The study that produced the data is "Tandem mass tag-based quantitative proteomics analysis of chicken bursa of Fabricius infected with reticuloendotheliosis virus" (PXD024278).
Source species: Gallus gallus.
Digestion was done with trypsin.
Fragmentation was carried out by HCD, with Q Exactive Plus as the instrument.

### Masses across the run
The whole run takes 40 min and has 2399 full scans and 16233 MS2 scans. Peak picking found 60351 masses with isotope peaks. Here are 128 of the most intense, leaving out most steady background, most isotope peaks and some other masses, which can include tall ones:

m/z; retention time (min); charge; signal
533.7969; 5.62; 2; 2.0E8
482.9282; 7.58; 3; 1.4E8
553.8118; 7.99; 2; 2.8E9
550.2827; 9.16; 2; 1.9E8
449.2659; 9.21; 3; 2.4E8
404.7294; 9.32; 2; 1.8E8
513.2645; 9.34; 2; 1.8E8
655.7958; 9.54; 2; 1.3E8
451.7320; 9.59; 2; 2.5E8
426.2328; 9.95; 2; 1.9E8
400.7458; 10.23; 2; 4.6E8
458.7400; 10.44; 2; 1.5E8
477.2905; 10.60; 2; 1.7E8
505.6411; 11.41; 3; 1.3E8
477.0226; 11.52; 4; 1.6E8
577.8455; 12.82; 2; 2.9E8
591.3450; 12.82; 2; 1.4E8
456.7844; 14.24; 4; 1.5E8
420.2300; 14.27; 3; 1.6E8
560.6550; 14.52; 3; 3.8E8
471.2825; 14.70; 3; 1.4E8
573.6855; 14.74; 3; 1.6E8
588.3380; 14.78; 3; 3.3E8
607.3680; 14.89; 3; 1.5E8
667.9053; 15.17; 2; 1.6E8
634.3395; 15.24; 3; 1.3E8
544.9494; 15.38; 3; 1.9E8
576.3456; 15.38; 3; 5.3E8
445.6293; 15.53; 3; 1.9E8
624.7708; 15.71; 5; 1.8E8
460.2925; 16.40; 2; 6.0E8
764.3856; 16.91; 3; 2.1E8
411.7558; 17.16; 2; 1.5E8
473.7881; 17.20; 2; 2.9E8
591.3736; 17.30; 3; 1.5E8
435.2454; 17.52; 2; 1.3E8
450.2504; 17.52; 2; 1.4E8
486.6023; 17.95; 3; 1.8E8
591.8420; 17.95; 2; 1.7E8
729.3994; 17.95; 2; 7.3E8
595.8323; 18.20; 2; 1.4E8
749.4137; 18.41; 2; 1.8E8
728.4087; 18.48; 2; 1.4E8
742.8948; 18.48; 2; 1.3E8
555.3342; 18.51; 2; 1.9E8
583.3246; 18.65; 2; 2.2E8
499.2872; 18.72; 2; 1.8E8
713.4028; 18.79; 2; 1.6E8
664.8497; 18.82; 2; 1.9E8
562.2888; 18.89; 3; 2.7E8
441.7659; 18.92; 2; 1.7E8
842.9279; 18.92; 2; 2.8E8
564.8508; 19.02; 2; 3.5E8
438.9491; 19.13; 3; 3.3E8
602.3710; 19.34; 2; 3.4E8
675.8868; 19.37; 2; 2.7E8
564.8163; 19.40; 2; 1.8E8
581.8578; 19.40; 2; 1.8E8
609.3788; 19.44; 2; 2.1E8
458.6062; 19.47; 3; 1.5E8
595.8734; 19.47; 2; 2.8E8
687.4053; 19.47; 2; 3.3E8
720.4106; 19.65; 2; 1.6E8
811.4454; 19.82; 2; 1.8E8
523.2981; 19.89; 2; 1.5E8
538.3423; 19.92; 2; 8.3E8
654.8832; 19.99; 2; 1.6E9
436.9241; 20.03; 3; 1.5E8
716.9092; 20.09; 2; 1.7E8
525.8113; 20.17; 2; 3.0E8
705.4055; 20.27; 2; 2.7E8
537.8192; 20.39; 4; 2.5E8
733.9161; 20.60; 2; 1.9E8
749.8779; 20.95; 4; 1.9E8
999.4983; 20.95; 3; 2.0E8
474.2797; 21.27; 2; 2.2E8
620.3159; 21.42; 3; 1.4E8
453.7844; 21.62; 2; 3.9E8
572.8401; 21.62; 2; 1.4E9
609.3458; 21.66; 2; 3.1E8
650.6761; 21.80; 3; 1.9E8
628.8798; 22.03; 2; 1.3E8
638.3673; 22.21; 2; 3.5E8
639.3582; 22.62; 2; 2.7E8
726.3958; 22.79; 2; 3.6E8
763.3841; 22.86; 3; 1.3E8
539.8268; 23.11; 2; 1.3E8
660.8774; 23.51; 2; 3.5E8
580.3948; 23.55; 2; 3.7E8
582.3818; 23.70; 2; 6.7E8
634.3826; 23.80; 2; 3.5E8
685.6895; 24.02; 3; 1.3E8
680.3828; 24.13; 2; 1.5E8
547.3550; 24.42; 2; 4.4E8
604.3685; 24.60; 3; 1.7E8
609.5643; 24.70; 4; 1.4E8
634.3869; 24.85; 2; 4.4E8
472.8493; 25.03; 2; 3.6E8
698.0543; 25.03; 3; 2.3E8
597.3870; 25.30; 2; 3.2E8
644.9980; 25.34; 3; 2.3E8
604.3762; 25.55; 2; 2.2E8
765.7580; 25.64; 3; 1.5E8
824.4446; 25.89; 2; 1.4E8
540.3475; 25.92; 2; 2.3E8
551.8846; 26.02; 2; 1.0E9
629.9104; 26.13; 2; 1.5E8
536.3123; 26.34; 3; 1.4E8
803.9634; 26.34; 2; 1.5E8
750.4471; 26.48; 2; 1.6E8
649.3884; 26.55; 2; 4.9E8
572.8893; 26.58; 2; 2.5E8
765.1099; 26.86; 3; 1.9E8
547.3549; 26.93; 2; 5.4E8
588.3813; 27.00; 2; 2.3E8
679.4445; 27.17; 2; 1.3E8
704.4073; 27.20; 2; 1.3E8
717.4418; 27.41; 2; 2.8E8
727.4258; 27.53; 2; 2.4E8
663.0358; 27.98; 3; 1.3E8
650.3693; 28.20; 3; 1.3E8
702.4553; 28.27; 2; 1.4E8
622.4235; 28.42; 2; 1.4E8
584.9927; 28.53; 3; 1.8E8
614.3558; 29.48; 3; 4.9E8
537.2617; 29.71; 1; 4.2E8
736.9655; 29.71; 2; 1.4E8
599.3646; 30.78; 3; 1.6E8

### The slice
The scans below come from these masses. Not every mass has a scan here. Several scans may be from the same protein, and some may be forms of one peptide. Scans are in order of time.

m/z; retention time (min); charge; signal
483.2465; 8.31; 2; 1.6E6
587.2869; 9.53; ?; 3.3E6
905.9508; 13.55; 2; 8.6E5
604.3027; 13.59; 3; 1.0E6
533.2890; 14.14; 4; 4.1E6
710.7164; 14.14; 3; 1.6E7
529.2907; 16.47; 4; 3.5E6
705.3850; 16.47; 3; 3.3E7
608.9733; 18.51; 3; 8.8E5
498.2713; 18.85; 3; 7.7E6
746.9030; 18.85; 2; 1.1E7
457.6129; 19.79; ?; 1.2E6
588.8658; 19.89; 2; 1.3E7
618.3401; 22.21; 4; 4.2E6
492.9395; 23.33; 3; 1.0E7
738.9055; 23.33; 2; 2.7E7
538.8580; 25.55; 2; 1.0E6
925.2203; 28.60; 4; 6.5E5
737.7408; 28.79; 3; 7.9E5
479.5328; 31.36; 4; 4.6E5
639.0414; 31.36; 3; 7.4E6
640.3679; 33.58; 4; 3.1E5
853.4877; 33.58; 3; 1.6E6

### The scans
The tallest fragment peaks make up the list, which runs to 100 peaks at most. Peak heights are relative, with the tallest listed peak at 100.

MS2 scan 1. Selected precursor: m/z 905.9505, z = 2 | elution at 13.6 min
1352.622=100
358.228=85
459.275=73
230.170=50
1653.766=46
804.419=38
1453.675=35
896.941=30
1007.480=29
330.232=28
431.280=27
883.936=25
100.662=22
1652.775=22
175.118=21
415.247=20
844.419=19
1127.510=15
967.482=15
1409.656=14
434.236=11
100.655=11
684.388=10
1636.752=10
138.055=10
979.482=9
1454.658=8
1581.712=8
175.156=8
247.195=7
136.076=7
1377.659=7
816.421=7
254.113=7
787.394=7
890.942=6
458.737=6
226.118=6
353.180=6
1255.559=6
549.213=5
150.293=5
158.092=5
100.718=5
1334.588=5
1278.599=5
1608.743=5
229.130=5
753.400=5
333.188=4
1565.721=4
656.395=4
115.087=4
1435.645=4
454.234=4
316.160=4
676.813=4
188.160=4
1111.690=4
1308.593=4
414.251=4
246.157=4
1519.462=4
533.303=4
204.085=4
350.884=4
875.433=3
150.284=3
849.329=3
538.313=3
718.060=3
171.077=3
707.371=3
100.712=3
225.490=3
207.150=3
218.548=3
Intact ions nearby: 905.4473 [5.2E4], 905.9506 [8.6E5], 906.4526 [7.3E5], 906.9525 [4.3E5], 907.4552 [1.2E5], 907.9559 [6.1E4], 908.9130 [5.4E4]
Peaks accounted for: 175.118 y1; 246.157 y2; 333.188 y3; 434.236 y4; 533.303 y5; 707.371 y7; 804.419 y8; 967.482 y9; 1127.510 y10; 1255.559 y11; 1352.622 y12; 676.813 y12(2+); 1453.675 y13; 358.228 b1; 459.275 b2; 684.388 b4; 844.419 b5; 1007.480 b6; 1278.599 b9; 1377.659 b10; 1565.721 b12; 158.092 y1-NH3; 229.130 y2-NH3; 316.160 y3-NH3; 787.394 y8-NH3; 1435.645 y13-H2O; 538.313 b3-H2O; 330.232 a1; 431.280 a2; 656.395 a4; 816.421 a5; 979.482 a6; 896.941 prec-H2O(2+); 226.118 internal PQ; 549.213 internal PQC(+57.02)Y; 136.076 immonium Y; 230.170 cleaved tag
Assignment: (+229.16)-QTPQC(+57.02)YPSSVTSAR
Match confidence: 99%

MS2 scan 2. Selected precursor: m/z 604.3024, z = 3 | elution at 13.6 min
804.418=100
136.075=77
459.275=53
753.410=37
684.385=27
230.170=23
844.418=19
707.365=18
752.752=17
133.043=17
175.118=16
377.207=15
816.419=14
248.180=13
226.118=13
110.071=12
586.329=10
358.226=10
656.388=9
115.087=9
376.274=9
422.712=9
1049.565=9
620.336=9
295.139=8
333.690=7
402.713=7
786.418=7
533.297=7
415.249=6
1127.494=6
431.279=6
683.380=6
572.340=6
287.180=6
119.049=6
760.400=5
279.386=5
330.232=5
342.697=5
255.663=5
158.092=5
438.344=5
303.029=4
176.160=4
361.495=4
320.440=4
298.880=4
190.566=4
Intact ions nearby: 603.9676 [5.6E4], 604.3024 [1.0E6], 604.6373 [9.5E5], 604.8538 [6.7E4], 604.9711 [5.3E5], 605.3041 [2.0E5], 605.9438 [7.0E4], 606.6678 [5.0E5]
Same neutral mass as scan 1, at another charge and at about the same time. The peaks in common include scan 1's b1, b2, b4, b5, y1, y5, y7 and y8.
Peaks accounted for: 175.118 y1; 533.297 y5; 620.336 y6; 707.365 y7; 804.418 y8; 402.713 y8(2+); 358.226 b1; 459.275 b2; 684.385 b4; 844.418 b5; 158.092 y1-NH3; 330.232 a1; 431.279 a2; 656.388 a4; 816.419 a5; 226.118 internal PQ; 133.043 immonium C(cam); 136.075 immonium Y; 230.170 cleaved tag
Assignment: (+229.16)-QTPQC(+57.02)YPSSVTSAR
Match confidence: 99%

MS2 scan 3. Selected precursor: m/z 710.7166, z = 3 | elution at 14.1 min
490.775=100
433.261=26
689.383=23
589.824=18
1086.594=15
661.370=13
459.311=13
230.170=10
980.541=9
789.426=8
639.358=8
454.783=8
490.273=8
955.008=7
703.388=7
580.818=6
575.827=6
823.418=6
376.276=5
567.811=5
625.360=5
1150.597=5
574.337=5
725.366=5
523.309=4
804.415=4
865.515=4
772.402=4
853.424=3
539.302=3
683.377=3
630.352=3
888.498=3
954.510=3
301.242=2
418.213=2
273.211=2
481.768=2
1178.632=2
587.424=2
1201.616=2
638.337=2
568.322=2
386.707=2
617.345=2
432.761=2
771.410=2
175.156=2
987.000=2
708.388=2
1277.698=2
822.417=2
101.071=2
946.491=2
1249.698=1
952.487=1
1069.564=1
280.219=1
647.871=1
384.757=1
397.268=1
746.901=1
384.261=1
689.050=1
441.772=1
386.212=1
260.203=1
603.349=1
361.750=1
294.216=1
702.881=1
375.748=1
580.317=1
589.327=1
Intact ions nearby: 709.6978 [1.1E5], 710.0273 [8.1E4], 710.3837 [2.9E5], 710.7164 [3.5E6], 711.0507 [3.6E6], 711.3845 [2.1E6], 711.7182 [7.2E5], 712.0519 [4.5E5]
Peaks accounted for: 376.276 y1; 523.309 y2; 638.337 y3; 725.366 y4; 853.424 y5; 952.487 y6; 1150.597 y8; 587.424 b1; 294.216 b1(2+); 375.748 b2(2+); 865.515 b3; 433.261 b3(2+); 980.541 b4; 490.775 b4(2+); 539.302 b5(2+); 1178.632 b6; 589.824 b6(2+); 1277.698 b7; 639.358 b7(2+); 703.388 b8(2+); 746.901 b9(2+); 804.415 b10(2+); 459.311 y2-CH4SO; 574.337 y3-CH4SO; 661.370 y4-CH4SO; 789.426 y5-CH4SO; 418.213 y5-H2O(2+); 888.498 y6-CH4SO; 1086.594 y8-CH4SO; 1201.616 y9-CH4SO; 481.768 b4-H2O(2+); 580.818 b6-H2O(2+); 630.352 b7-H2O(2+); 689.383 prec-CH4SO(3+); 101.071 immonium Q; 230.170 cleaved tag
Assignment: (+229.16)-K(+229.16)YDDPTVQSDM(+15.99)K(+229.16)
Match confidence: 99%

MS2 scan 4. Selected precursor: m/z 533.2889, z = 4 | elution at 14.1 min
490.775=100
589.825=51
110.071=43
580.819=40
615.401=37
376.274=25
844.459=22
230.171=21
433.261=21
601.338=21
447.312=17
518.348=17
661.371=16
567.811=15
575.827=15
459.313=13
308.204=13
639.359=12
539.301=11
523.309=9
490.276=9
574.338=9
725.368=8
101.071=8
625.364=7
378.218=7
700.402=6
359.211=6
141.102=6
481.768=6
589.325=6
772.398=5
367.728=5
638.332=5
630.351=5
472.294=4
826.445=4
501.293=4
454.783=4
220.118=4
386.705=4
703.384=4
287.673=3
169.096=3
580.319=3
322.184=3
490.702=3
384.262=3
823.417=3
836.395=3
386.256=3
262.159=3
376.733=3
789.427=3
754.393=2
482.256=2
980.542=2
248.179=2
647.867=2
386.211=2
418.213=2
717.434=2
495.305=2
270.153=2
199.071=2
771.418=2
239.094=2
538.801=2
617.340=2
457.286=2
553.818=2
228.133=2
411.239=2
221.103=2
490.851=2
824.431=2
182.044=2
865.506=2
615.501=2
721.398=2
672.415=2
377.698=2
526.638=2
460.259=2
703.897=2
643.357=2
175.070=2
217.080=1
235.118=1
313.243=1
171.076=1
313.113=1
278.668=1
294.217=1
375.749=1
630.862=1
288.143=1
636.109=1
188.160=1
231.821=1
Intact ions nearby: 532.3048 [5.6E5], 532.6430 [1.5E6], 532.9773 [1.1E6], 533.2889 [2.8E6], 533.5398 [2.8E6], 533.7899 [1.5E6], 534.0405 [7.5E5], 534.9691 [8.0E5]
Same neutral mass as scan 3, at another charge and at about the same time. Recurring here: that scan's b5(2+), b6(2+), b7(2+), b8(2+), y1, y2, y3 and y4.
Peaks accounted for: 376.274 y1; 523.309 y2; 262.159 y2(2+); 638.332 y3; 725.368 y4; 294.217 b1(2+); 375.749 b2(2+); 433.261 b3(2+); 980.542 b4; 490.775 b4(2+); 539.301 b5(2+); 589.825 b6(2+); 639.359 b7(2+); 703.384 b8(2+); 459.313 y2-CH4SO; 574.338 y3-CH4SO; 661.371 y4-CH4SO; 789.427 y5-CH4SO; 836.395 y5-NH3; 418.213 y5-H2O(2+); 481.768 b4-H2O(2+); 482.256 b4-NH3(2+); 580.819 b6-H2O(2+); 630.351 b7-H2O(2+); 228.133 internal VQ; 101.071 immonium Q; 230.171 cleaved tag
Assignment: (+229.16)-K(+229.16)YDDPTVQSDM(+15.99)K(+229.16)
Match confidence: 99%

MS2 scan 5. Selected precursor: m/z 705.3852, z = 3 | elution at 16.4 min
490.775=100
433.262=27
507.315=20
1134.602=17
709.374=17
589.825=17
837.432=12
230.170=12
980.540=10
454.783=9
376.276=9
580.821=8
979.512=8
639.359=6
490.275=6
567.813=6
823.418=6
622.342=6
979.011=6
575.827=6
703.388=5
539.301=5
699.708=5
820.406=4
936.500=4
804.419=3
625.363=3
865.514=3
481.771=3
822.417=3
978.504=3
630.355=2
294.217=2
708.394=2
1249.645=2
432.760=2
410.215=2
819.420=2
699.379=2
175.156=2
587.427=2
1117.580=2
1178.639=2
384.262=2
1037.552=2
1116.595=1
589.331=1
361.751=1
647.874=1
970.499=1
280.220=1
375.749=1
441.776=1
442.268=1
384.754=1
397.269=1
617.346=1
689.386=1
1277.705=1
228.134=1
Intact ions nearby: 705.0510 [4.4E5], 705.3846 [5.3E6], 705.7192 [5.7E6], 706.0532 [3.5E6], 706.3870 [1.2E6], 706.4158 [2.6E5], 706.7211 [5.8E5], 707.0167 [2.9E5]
Against scan 4, the neutral mass is about 15.99 Da lighter. Recurring here: that scan's b3(2+), b4, b4(2+), b5(2+), b6(2+), b7(2+), b8(2+) and y1. Moved by the same mass: that scan's y2 to 507.315, y3 to 622.342, y4 to 709.374.
Peaks accounted for: 376.276 y1; 507.315 y2; 622.342 y3; 709.374 y4; 837.432 y5; 936.500 y6; 1037.552 y7; 1134.602 y8; 587.427 b1; 294.217 b1(2+); 375.749 b2(2+); 865.514 b3; 433.262 b3(2+); 980.540 b4; 490.775 b4(2+); 539.301 b5(2+); 1178.639 b6; 589.825 b6(2+); 1277.705 b7; 639.359 b7(2+); 703.388 b8(2+); 804.419 b10(2+); 819.420 y5-H2O; 820.406 y5-NH3; 410.215 y5-H2O(2+); 1116.595 y8-H2O; 1117.580 y8-NH3; 481.771 b4-H2O(2+); 580.821 b6-H2O(2+); 630.355 b7-H2O(2+); 699.379 prec-H2O(3+); 699.708 prec-NH3(3+); 228.134 internal VQ; 230.170 cleaved tag
Assignment: (+229.16)-K(+229.16)YDDPTVQSDMK(+229.16)
Match confidence: 99%

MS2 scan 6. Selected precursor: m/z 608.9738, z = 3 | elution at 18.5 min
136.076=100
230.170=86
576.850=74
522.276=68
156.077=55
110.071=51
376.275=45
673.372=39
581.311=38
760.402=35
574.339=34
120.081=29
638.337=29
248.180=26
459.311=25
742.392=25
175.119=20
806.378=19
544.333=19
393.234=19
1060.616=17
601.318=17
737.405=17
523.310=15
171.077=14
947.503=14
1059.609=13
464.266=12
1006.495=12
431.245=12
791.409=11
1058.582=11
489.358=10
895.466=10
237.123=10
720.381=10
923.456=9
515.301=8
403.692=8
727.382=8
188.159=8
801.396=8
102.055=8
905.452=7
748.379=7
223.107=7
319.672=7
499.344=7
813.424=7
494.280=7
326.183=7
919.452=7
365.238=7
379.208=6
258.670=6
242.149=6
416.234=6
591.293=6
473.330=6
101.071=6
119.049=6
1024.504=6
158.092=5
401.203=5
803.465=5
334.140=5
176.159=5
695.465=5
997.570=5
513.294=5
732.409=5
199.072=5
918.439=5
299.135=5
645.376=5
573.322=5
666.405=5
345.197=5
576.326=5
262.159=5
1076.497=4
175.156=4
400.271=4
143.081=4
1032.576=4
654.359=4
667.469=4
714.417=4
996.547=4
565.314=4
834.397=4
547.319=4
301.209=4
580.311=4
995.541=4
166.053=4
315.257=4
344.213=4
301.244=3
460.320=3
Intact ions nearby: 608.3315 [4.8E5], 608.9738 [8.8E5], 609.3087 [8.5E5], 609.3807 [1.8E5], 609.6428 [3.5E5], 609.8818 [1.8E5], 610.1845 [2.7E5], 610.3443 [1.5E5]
Peaks accounted for: 376.275 y1; 523.310 y2; 262.159 y2(2+); 638.337 y3; 319.672 y3(2+); 801.396 y4; 401.203 y4(2+); 344.213 b1; 431.245 b2; 544.333 b3; 673.372 b4; 760.402 b5; 923.456 b6; 1024.504 b7; 459.311 y2-CH4SO; 574.339 y3-CH4SO; 737.405 y4-CH4SO; 742.392 b5-H2O; 905.452 b6-H2O; 1006.495 b7-H2O; 645.376 a4; 732.409 a5; 895.466 a6; 102.055 immonium E; 136.076 immonium Y; 230.170 cleaved tag
Assignment: (+229.16)-NSLESYTYN(+0.98)M(+15.99)K(+229.16)
Match confidence: 90%

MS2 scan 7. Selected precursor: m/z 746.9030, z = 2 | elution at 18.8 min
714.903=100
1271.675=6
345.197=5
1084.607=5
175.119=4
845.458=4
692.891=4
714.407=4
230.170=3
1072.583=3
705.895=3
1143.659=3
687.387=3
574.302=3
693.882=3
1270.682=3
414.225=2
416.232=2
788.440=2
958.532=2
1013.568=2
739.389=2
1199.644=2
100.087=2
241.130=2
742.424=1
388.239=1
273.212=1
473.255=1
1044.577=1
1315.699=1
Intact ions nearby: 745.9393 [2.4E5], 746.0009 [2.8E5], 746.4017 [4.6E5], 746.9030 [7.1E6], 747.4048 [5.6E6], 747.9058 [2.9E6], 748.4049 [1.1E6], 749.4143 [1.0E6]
Peaks accounted for: 175.119 y1; 345.197 b1; 416.232 b2; 473.255 b3; 574.302 b4; 687.387 b5; 788.440 b6; 845.458 b7; 958.532 b8; 1072.583 b9; 742.424 y7-CH4SO; 1013.568 y10-CH4SO; 1084.607 y11-CH4SO; 388.239 a2; 714.903 prec-CH4SO(2+); 230.170 cleaved tag
Assignment: (+229.16)-DAGTITGLNVM(+15.99)R
Match confidence: 99%

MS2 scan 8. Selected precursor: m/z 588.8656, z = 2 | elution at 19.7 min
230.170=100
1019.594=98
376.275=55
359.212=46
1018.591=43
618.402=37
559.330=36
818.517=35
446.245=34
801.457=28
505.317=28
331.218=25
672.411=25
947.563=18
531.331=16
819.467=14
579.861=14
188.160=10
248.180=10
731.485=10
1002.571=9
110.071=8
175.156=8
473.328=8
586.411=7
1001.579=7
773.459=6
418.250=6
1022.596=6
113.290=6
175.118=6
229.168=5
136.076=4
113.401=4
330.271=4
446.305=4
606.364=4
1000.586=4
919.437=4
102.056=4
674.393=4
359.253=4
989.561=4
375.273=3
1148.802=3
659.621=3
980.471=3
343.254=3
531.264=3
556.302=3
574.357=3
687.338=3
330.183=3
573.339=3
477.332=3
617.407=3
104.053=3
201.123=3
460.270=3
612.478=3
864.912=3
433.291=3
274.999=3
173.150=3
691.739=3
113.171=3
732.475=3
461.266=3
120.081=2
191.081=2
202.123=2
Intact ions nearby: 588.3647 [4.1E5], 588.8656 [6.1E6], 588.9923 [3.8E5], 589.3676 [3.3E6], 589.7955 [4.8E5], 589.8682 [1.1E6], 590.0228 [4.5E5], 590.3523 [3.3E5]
Peaks accounted for: none
Assignment: unassigned

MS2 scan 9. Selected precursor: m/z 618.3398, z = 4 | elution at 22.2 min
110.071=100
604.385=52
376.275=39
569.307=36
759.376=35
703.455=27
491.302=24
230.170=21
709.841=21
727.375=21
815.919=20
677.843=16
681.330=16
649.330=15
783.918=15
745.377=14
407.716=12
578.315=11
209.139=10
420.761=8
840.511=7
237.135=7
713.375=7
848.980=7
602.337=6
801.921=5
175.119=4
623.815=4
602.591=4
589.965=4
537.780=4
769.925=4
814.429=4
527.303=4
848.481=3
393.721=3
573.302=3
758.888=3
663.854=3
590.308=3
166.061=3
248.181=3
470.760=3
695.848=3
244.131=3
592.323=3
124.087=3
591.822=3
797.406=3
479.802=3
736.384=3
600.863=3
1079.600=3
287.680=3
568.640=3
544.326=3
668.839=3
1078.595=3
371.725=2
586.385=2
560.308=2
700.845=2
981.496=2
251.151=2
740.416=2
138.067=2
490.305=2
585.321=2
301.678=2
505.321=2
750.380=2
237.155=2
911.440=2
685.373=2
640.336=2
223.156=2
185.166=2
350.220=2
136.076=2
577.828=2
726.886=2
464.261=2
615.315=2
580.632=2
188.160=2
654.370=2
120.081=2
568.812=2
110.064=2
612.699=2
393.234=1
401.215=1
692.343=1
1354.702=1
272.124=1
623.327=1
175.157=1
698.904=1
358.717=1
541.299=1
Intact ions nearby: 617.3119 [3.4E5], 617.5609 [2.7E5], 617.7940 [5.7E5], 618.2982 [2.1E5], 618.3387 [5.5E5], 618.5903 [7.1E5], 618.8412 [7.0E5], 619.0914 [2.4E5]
Peaks accounted for: 376.275 y1; 491.302 y2; 604.385 y3; 703.455 y4; 840.511 y5; 420.761 y5(2+); 698.904 y11(2+); 237.155 b2(2+); 602.337 b3; 301.678 b3(2+); 814.429 b5; 407.716 b5(2+); 464.261 b6(2+); 537.780 b7(2+); 573.302 b8(2+); 623.815 b9(2+); 681.330 b10(2+); 709.841 b11(2+); 759.376 b12(2+); 815.919 b13(2+); 589.965 b14(3+); 586.385 y3-H2O; 654.370 y10-H2O(2+); 585.321 b3-NH3; 797.406 b5-NH3; 615.315 b9-NH3(2+); 700.845 b11-H2O(2+); 750.380 b12-H2O(2+); 209.139 internal HV-CO; 223.156 internal IH-CO; 237.135 internal HV; 251.151 internal IH; 272.124 internal N(+0.98)GV; 350.220 internal VIH; 110.071 immonium H; 230.170 cleaved tag
Assignment: (+229.16)-SREPDLM(+15.99)ATN(+0.98)GVIHVIDK(+229.16)
Match confidence: 98%

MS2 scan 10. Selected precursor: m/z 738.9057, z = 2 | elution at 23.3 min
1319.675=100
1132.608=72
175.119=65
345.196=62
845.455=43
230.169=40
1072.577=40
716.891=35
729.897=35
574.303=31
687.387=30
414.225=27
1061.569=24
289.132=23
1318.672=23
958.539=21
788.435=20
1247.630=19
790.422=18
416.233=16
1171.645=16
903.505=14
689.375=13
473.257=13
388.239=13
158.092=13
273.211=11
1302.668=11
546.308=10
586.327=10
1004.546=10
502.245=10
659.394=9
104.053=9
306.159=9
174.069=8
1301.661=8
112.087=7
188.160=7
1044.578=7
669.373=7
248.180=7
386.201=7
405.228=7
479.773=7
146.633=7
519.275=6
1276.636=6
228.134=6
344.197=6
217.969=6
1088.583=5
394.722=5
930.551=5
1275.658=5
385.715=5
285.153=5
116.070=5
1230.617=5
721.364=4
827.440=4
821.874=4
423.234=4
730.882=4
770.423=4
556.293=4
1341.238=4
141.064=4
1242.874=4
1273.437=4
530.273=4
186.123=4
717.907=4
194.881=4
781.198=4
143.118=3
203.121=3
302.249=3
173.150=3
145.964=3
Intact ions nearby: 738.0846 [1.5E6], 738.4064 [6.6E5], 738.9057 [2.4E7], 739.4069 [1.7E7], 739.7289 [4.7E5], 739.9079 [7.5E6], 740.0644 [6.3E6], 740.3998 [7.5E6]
Against scan 7, this peptide measures about 15.99 Da lighter. The peaks in common include scan 7's b3, b4, b5, b6, b7, b8, b9 and y1.
Peaks accounted for: 175.119 y1; 306.159 y2; 405.228 y3; 519.275 y4; 689.375 y6; 790.422 y7; 903.505 y8; 1004.546 y9; 1061.569 y10; 1132.608 y11; 345.196 b1; 416.233 b2; 473.257 b3; 574.303 b4; 687.387 b5; 788.435 b6; 845.455 b7; 958.539 b8; 1072.577 b9; 1171.645 b10; 158.092 y1-NH3; 289.132 y2-NH3; 502.245 y4-NH3; 556.293 b4-H2O; 669.373 b5-H2O; 770.423 b6-H2O; 827.440 b7-H2O; 388.239 a2; 546.308 a4; 659.394 a5; 729.897 prec-H2O(2+); 228.134 internal LN; 285.153 internal GLN; 386.201 internal TGLN; 104.053 immonium M; 112.087 immonium R-NH3; 230.169 cleaved tag
Assignment: (+229.16)-DAGTITGLNVMR
Match confidence: 99%

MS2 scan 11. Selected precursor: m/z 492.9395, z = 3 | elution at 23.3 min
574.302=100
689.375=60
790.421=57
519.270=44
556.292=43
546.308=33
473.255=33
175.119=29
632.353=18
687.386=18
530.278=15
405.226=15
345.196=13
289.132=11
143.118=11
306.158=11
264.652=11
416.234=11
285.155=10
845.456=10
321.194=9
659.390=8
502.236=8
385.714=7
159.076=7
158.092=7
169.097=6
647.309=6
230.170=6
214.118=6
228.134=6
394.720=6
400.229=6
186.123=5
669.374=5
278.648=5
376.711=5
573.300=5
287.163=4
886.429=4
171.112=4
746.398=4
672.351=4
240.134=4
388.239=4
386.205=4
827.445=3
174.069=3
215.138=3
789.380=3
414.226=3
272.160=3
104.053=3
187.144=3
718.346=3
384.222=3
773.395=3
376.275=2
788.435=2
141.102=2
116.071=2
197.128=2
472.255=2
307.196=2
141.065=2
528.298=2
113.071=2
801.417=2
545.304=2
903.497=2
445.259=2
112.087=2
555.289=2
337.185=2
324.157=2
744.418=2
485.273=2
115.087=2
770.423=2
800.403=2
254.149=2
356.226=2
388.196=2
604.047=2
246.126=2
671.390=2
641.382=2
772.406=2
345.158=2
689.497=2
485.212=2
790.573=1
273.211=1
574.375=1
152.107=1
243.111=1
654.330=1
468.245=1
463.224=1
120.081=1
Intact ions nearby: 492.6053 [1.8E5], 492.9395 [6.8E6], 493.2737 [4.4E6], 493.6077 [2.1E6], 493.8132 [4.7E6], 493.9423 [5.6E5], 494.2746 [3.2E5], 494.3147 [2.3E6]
Same neutral mass as scan 10, at another charge and at about the same time. Recurring here: scan 10's b7, y1, y2, y3, y4, y6, y7 and y8.
Peaks accounted for: 175.119 y1; 306.158 y2; 405.226 y3; 519.270 y4; 632.353 y5; 689.375 y6; 790.421 y7; 903.497 y8; 345.196 b1; 416.234 b2; 473.255 b3; 574.302 b4; 687.386 b5; 788.435 b6; 845.456 b7; 158.092 y1-NH3; 289.132 y2-NH3; 672.351 y6-NH3; 772.406 y7-H2O; 773.395 y7-NH3; 556.292 b4-H2O; 669.374 b5-H2O; 770.423 b6-H2O; 827.445 b7-H2O; 388.239 a2; 445.259 a3; 546.308 a4; 659.390 a5; 141.065 internal GT-H2O; 143.118 internal GL-CO; 159.076 internal GT; 171.112 internal GL; 186.123 internal NV-CO; 187.144 internal TI-CO; 197.128 internal TI-H2O; 214.118 internal NV; 215.138 internal TI; 228.134 internal LN; 254.149 internal GTI-H2O; 272.160 internal GTI; 285.155 internal GLN; 345.158 internal NVM; 384.222 internal GLNV; 386.205 internal TGLN; 104.053 immonium M; 112.087 immonium R-NH3; 230.170 cleaved tag
Assignment: (+229.16)-DAGTITGLNVMR
Match confidence: 99%

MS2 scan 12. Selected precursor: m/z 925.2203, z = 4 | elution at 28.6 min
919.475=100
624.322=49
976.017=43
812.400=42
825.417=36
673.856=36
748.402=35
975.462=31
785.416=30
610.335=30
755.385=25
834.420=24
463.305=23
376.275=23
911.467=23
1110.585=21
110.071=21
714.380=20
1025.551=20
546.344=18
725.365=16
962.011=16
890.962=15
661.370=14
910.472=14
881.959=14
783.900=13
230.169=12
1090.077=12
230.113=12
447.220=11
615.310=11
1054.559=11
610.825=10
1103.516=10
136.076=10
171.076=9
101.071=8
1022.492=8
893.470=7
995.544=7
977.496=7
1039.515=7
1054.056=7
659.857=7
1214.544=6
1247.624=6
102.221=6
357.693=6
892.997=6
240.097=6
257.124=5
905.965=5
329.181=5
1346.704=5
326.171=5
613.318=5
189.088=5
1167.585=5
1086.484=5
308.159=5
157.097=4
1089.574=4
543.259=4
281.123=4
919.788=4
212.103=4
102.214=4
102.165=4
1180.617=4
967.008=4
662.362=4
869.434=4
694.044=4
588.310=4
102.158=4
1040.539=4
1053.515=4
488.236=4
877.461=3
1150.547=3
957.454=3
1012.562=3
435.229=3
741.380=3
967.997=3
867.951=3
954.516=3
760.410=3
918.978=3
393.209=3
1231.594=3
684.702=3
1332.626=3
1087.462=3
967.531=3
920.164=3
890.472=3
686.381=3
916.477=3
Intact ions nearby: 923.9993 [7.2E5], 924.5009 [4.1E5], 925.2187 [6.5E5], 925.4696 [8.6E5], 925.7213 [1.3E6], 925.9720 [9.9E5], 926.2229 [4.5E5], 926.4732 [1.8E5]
Peaks accounted for: 376.275 y1; 463.305 y2; 610.335 y3; 725.365 y4; 812.400 y5; 975.462 y6; 488.236 y6(2+); 1103.516 y7; 1332.626 y9; 447.220 b2; 615.310 b4; 714.380 b5; 785.416 b6; 995.544 b8; 1110.585 b9; 1247.624 b10; 624.322 b10(2+); 1346.704 b11; 673.856 b11(2+); 755.385 b12(2+); 783.900 b13(2+); 834.420 b14(2+); 890.962 b15(2+); 919.475 b16(2+); 976.017 b17(2+); 1025.551 b18(2+); 1054.056 b19(2+); 1089.574 b20(2+); 546.344 y3-CH4SO; 661.370 y4-CH4SO; 748.402 y5-CH4SO; 911.467 y6-CH4SO; 957.454 y6-H2O; 1086.484 y7-NH3; 543.259 y7-H2O(2+); 1214.544 y8-NH3; 1167.585 y20-H2O(2+); 825.417 b14-H2O(2+); 881.959 b15-H2O(2+); 910.472 b16-H2O(2+); 967.008 b17-H2O(2+); 686.381 a5; 157.097 internal VG; 171.076 internal TS-H2O; 189.088 internal TS; 212.103 internal TQ-H2O; 230.113 internal TQ; 257.124 internal QQ; 326.171 internal PID; 329.181 internal GTLG; 101.071 immonium Q; 110.071 immonium H; 136.076 immonium Y; 230.169 cleaved tag; 1054.559 b19(2+) 13C
Assignment: (+229.16)-GC(+57.02)PAVAPIDHVYGTLGIVGATSTQQYSDM(+15.99)SK(+229.16)
Match confidence: 99%

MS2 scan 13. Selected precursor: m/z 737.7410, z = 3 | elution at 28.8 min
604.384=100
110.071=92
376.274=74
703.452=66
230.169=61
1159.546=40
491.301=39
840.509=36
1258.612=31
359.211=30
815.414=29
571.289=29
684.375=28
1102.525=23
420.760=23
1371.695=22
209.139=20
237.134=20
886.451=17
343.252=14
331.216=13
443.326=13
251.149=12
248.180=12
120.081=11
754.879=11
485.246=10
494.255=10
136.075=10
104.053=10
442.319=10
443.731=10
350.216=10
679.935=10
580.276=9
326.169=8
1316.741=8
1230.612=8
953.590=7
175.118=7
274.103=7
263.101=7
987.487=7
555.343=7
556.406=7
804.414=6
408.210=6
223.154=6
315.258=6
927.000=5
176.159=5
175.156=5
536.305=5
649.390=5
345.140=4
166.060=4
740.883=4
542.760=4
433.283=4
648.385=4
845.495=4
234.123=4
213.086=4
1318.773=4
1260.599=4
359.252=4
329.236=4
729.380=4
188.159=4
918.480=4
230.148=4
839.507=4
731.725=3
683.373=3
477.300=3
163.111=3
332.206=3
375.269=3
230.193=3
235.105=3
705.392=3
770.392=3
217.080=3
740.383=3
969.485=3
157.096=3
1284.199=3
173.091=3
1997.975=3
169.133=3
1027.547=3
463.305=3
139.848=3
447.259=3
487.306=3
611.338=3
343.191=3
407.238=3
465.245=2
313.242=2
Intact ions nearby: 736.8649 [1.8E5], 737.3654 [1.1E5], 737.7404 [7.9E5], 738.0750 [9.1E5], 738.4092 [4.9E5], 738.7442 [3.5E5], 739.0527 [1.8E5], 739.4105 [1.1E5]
Against scan 9, the neutral mass is about 259.13 Da lighter. The peaks in common include scan 9's y1, y2, y3, y4, y5 and y5(2+).
Peaks accounted for: 376.274 y1; 491.301 y2; 604.384 y3; 703.452 y4; 840.509 y5; 420.760 y5(2+); 953.590 y6; 477.300 y6(2+); 555.343 y8(2+); 927.000 y15(2+); 359.211 b1; 571.289 b3; 684.375 b4; 815.414 b5; 886.451 b6; 1102.525 b8; 1159.546 b9; 1258.612 b10; 1371.695 b11; 754.879 b12(2+); 804.414 b13(2+); 969.485 b7-H2O; 331.216 a1; 1230.612 a10; 157.096 internal GV; 173.091 internal AT; 209.139 internal HV-CO; 213.086 internal PD; 217.080 internal TN(+0.98); 223.154 internal IH-CO; 237.134 internal HV; 251.149 internal IH; 274.103 internal TN(+0.98)G; 326.169 internal PDL; 345.140 internal ATN(+0.98)G; 350.216 internal VIH; 407.238 internal GVIH; 465.245 internal HVID; 104.053 immonium M; 110.071 immonium H; 230.169 cleaved tag
Assignment: (+229.16)-EPDLMATN(+0.98)GVIHVIDK(+229.16)
Match confidence: 99%

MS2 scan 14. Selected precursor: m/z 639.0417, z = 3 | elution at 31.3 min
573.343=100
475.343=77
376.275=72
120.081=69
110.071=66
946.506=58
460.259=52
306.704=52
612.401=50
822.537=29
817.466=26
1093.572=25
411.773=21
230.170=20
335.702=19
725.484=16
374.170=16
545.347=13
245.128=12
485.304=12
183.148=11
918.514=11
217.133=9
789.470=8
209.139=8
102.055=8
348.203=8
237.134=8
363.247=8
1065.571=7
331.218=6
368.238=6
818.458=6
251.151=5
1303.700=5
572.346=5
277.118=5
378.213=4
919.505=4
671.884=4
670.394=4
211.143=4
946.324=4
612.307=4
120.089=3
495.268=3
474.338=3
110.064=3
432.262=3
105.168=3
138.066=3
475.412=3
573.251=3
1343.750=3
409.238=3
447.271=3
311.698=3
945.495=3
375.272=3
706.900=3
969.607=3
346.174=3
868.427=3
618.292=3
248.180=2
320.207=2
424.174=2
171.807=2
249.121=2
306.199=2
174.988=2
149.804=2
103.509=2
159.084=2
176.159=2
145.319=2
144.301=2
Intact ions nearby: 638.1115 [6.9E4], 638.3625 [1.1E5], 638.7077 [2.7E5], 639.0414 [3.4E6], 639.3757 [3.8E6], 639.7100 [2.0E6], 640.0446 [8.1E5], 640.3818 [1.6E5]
Peaks accounted for: 376.275 y1; 475.343 y2; 612.401 y3; 306.704 y3(2+); 725.484 y4; 363.247 y4(2+); 822.537 y5; 411.773 y5(2+); 969.607 y6; 485.304 y6(2+); 671.884 y9(2+); 331.218 b1; 460.259 b2; 573.343 b3; 670.394 b4; 817.466 b5; 946.506 b6; 1093.572 b7; 1303.700 b9; 432.262 a2; 545.347 a3; 789.470 a5; 918.514 a6; 183.148 internal IP-CO; 209.139 internal HV-CO; 211.143 internal IP; 217.133 internal PF-CO; 237.134 internal HV; 245.128 internal PF; 249.121 internal FE-CO; 251.151 internal LH; 277.118 internal FE; 348.203 internal PLH; 374.170 internal PFE; 447.271 internal PLHV; 495.268 internal FPLH; 618.292 internal PFEFP; 102.055 immonium E; 110.071 immonium H; 120.081 immonium F; 230.170 cleaved tag
Assignment: (+229.16)-TEIPFEFPLHVK(+229.16)
Match confidence: 99%

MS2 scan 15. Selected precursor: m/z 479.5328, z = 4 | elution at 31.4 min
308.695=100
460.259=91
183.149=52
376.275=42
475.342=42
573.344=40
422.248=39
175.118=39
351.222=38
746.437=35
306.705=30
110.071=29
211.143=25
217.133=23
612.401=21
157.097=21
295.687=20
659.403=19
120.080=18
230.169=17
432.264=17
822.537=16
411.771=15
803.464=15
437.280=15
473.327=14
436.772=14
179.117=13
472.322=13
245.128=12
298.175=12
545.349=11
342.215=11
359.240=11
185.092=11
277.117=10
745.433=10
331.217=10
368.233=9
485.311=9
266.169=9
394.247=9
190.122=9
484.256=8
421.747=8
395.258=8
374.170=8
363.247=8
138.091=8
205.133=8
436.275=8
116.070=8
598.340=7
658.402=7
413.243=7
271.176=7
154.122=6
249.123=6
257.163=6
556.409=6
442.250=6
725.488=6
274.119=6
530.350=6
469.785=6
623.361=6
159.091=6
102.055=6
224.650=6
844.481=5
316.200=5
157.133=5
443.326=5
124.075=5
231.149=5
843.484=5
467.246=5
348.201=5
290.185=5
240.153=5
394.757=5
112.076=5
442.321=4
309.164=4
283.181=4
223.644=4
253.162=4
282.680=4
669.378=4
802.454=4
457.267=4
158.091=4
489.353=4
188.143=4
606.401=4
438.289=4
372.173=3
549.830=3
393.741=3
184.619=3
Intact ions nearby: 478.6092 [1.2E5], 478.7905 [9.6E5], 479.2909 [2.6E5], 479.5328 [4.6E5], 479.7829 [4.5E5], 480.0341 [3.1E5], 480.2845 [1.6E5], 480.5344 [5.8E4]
Same neutral mass as scan 14, at another charge and at about the same time. Shared peaks include that scan's y2, y3, y3(2+), y4, y4(2+), y5, y5(2+) and y6(2+).
Peaks accounted for: 376.275 y1; 475.342 y2; 612.401 y3; 306.705 y3(2+); 725.488 y4; 363.247 y4(2+); 822.537 y5; 411.771 y5(2+); 485.311 y6(2+); 549.830 y7(2+); 623.361 y8(2+); 331.217 b1; 460.259 b2; 573.344 b3; 442.250 b2-H2O; 432.264 a2; 545.349 a3; 348.201 internal PLH; 374.170 internal PFE; 102.055 immonium E; 110.071 immonium H; 120.080 immonium F; 230.169 cleaved tag
Assignment: (+229.16)-TEIPFEFPLHVK(+229.16)
Match confidence: 99%

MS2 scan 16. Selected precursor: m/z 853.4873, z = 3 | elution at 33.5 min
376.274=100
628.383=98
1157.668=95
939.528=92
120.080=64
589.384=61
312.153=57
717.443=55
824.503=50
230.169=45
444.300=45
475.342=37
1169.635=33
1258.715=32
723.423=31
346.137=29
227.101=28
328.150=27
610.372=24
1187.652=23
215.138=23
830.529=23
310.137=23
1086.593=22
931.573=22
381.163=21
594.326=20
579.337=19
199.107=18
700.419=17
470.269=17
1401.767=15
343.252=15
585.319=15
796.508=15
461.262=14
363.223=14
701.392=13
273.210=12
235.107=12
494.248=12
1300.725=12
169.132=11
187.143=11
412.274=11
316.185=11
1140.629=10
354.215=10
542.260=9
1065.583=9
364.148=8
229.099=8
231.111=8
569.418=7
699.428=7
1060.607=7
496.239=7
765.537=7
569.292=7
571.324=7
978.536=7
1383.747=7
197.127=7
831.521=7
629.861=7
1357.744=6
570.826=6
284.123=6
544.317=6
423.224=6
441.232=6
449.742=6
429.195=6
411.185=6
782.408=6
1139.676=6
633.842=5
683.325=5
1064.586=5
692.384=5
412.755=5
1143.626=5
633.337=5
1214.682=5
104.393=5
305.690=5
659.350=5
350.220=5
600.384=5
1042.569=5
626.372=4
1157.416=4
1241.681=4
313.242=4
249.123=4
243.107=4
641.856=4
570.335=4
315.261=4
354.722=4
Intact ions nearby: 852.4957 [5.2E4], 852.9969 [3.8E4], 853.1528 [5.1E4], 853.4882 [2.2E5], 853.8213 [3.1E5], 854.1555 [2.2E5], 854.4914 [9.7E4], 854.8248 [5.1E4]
Peaks accounted for: 376.274 y1; 475.342 y2; 589.384 y3; 717.443 y4; 830.529 y5; 931.573 y6; 1060.607 y7; 1157.668 y8; 579.337 y8(2+); 1258.715 y9; 629.861 y9(2+); 343.252 b1; 444.300 b2; 628.383 b4; 824.503 b6; 939.528 b7; 1086.593 b8; 1187.652 b9; 1300.725 b10; 1401.767 b11; 699.428 y4-H2O; 700.419 y4-NH3; 1140.629 y8-NH3; 570.335 y8-H2O(2+); 570.826 y8-NH3(2+); 1241.681 y9-NH3; 610.372 b4-H2O; 1169.635 b9-H2O; 315.261 a1; 600.384 a4; 796.508 a6; 169.132 internal PV-CO; 187.143 internal TI-CO; 197.127 internal PV; 199.107 internal TP; 215.138 internal TI; 227.101 internal PE; 231.111 internal FT-H2O; 243.107 internal QN; 249.123 internal FT; 310.137 internal TPE-H2O; 312.153 internal PVD; 316.185 internal TIT; 328.150 internal TPE; 346.137 internal DFT-H2O; 364.148 internal DFT; 429.195 internal TPET; 441.232 internal ITPE; 496.239 internal PSPVD; 569.292 internal PETLQ; 120.080 immonium F; 230.169 cleaved tag; 571.324 y8-NH3(2+) 13C
Assignment: (+229.16)-LTPSPVDFTITPETLQNVK(+229.16)
Match confidence: 99%

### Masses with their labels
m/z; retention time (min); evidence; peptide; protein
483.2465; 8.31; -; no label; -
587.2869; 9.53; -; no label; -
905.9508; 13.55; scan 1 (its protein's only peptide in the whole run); (+229.16)-QTPQC(+57.02)YPSSVTSAR; CNOT10 (rests on one peptide)
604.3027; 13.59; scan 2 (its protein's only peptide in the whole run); (+229.16)-QTPQC(+57.02)YPSSVTSAR; CNOT10 (rests on one peptide)
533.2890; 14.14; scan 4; (+229.16)-K(+229.16)YDDPTVQSDM(+15.99)K(+229.16); Heat shock 70 kDa protein (P08106)
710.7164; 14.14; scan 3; (+229.16)-K(+229.16)YDDPTVQSDM(+15.99)K(+229.16); Heat shock 70 kDa protein (P08106)
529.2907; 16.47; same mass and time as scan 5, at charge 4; (+229.16)-K(+229.16)YDDPTVQSDMK(+229.16); Heat shock 70 kDa protein (P08106)
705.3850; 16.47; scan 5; (+229.16)-K(+229.16)YDDPTVQSDMK(+229.16); Heat shock 70 kDa protein (P08106)
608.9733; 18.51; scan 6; (+229.16)-NSLESYTYN(+0.98)M(+15.99)K(+229.16); Heat shock 70 kDa protein (P08106)
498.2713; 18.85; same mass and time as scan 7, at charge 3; (+229.16)-DAGTITGLNVM(+15.99)R; Heat shock 70 kDa protein (P08106)
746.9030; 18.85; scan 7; (+229.16)-DAGTITGLNVM(+15.99)R; Heat shock 70 kDa protein (P08106)
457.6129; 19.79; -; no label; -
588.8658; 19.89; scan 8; no label; -
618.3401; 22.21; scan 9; (+229.16)-SREPDLM(+15.99)ATN(+0.98)GVIHVIDK(+229.16); POSTN
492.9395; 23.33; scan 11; (+229.16)-DAGTITGLNVMR; Heat shock 70 kDa protein (P08106)
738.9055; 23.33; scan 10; (+229.16)-DAGTITGLNVMR; Heat shock 70 kDa protein (P08106)
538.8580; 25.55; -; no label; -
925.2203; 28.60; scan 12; (+229.16)-GC(+57.02)PAVAPIDHVYGTLGIVGATSTQQYSDM(+15.99)SK(+229.16); POSTN
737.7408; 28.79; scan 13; (+229.16)-EPDLMATN(+0.98)GVIHVIDK(+229.16); POSTN
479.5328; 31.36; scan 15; (+229.16)-TEIPFEFPLHVK(+229.16); DSCR3
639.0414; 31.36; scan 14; (+229.16)-TEIPFEFPLHVK(+229.16); DSCR3
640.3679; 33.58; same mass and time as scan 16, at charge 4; (+229.16)-LTPSPVDFTITPETLQNVK(+229.16); DSCR3
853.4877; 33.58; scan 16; (+229.16)-LTPSPVDFTITPETLQNVK(+229.16); DSCR3

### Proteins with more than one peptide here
- Scans 3, 4, 5, 6, 7, 10 and 11: 3 peptides of Heat shock 70 kDa protein (P08106). These scans cover residues 78-89, 161-172 and 543-553 of its 634 residues.
- Scans 9, 12 and 13: 3 peptides of Periostin (POSTN, A0A3Q2U321). These scans cover residues 92-122 and 610-627 of its 857 residues.
- Scans 14, 15 and 16: 2 peptides of Vacuolar protein sorting-associated protein 26C (DSCR3, E1BSI1). These scans cover residues 89-100 and 150-168 of its 297 residues.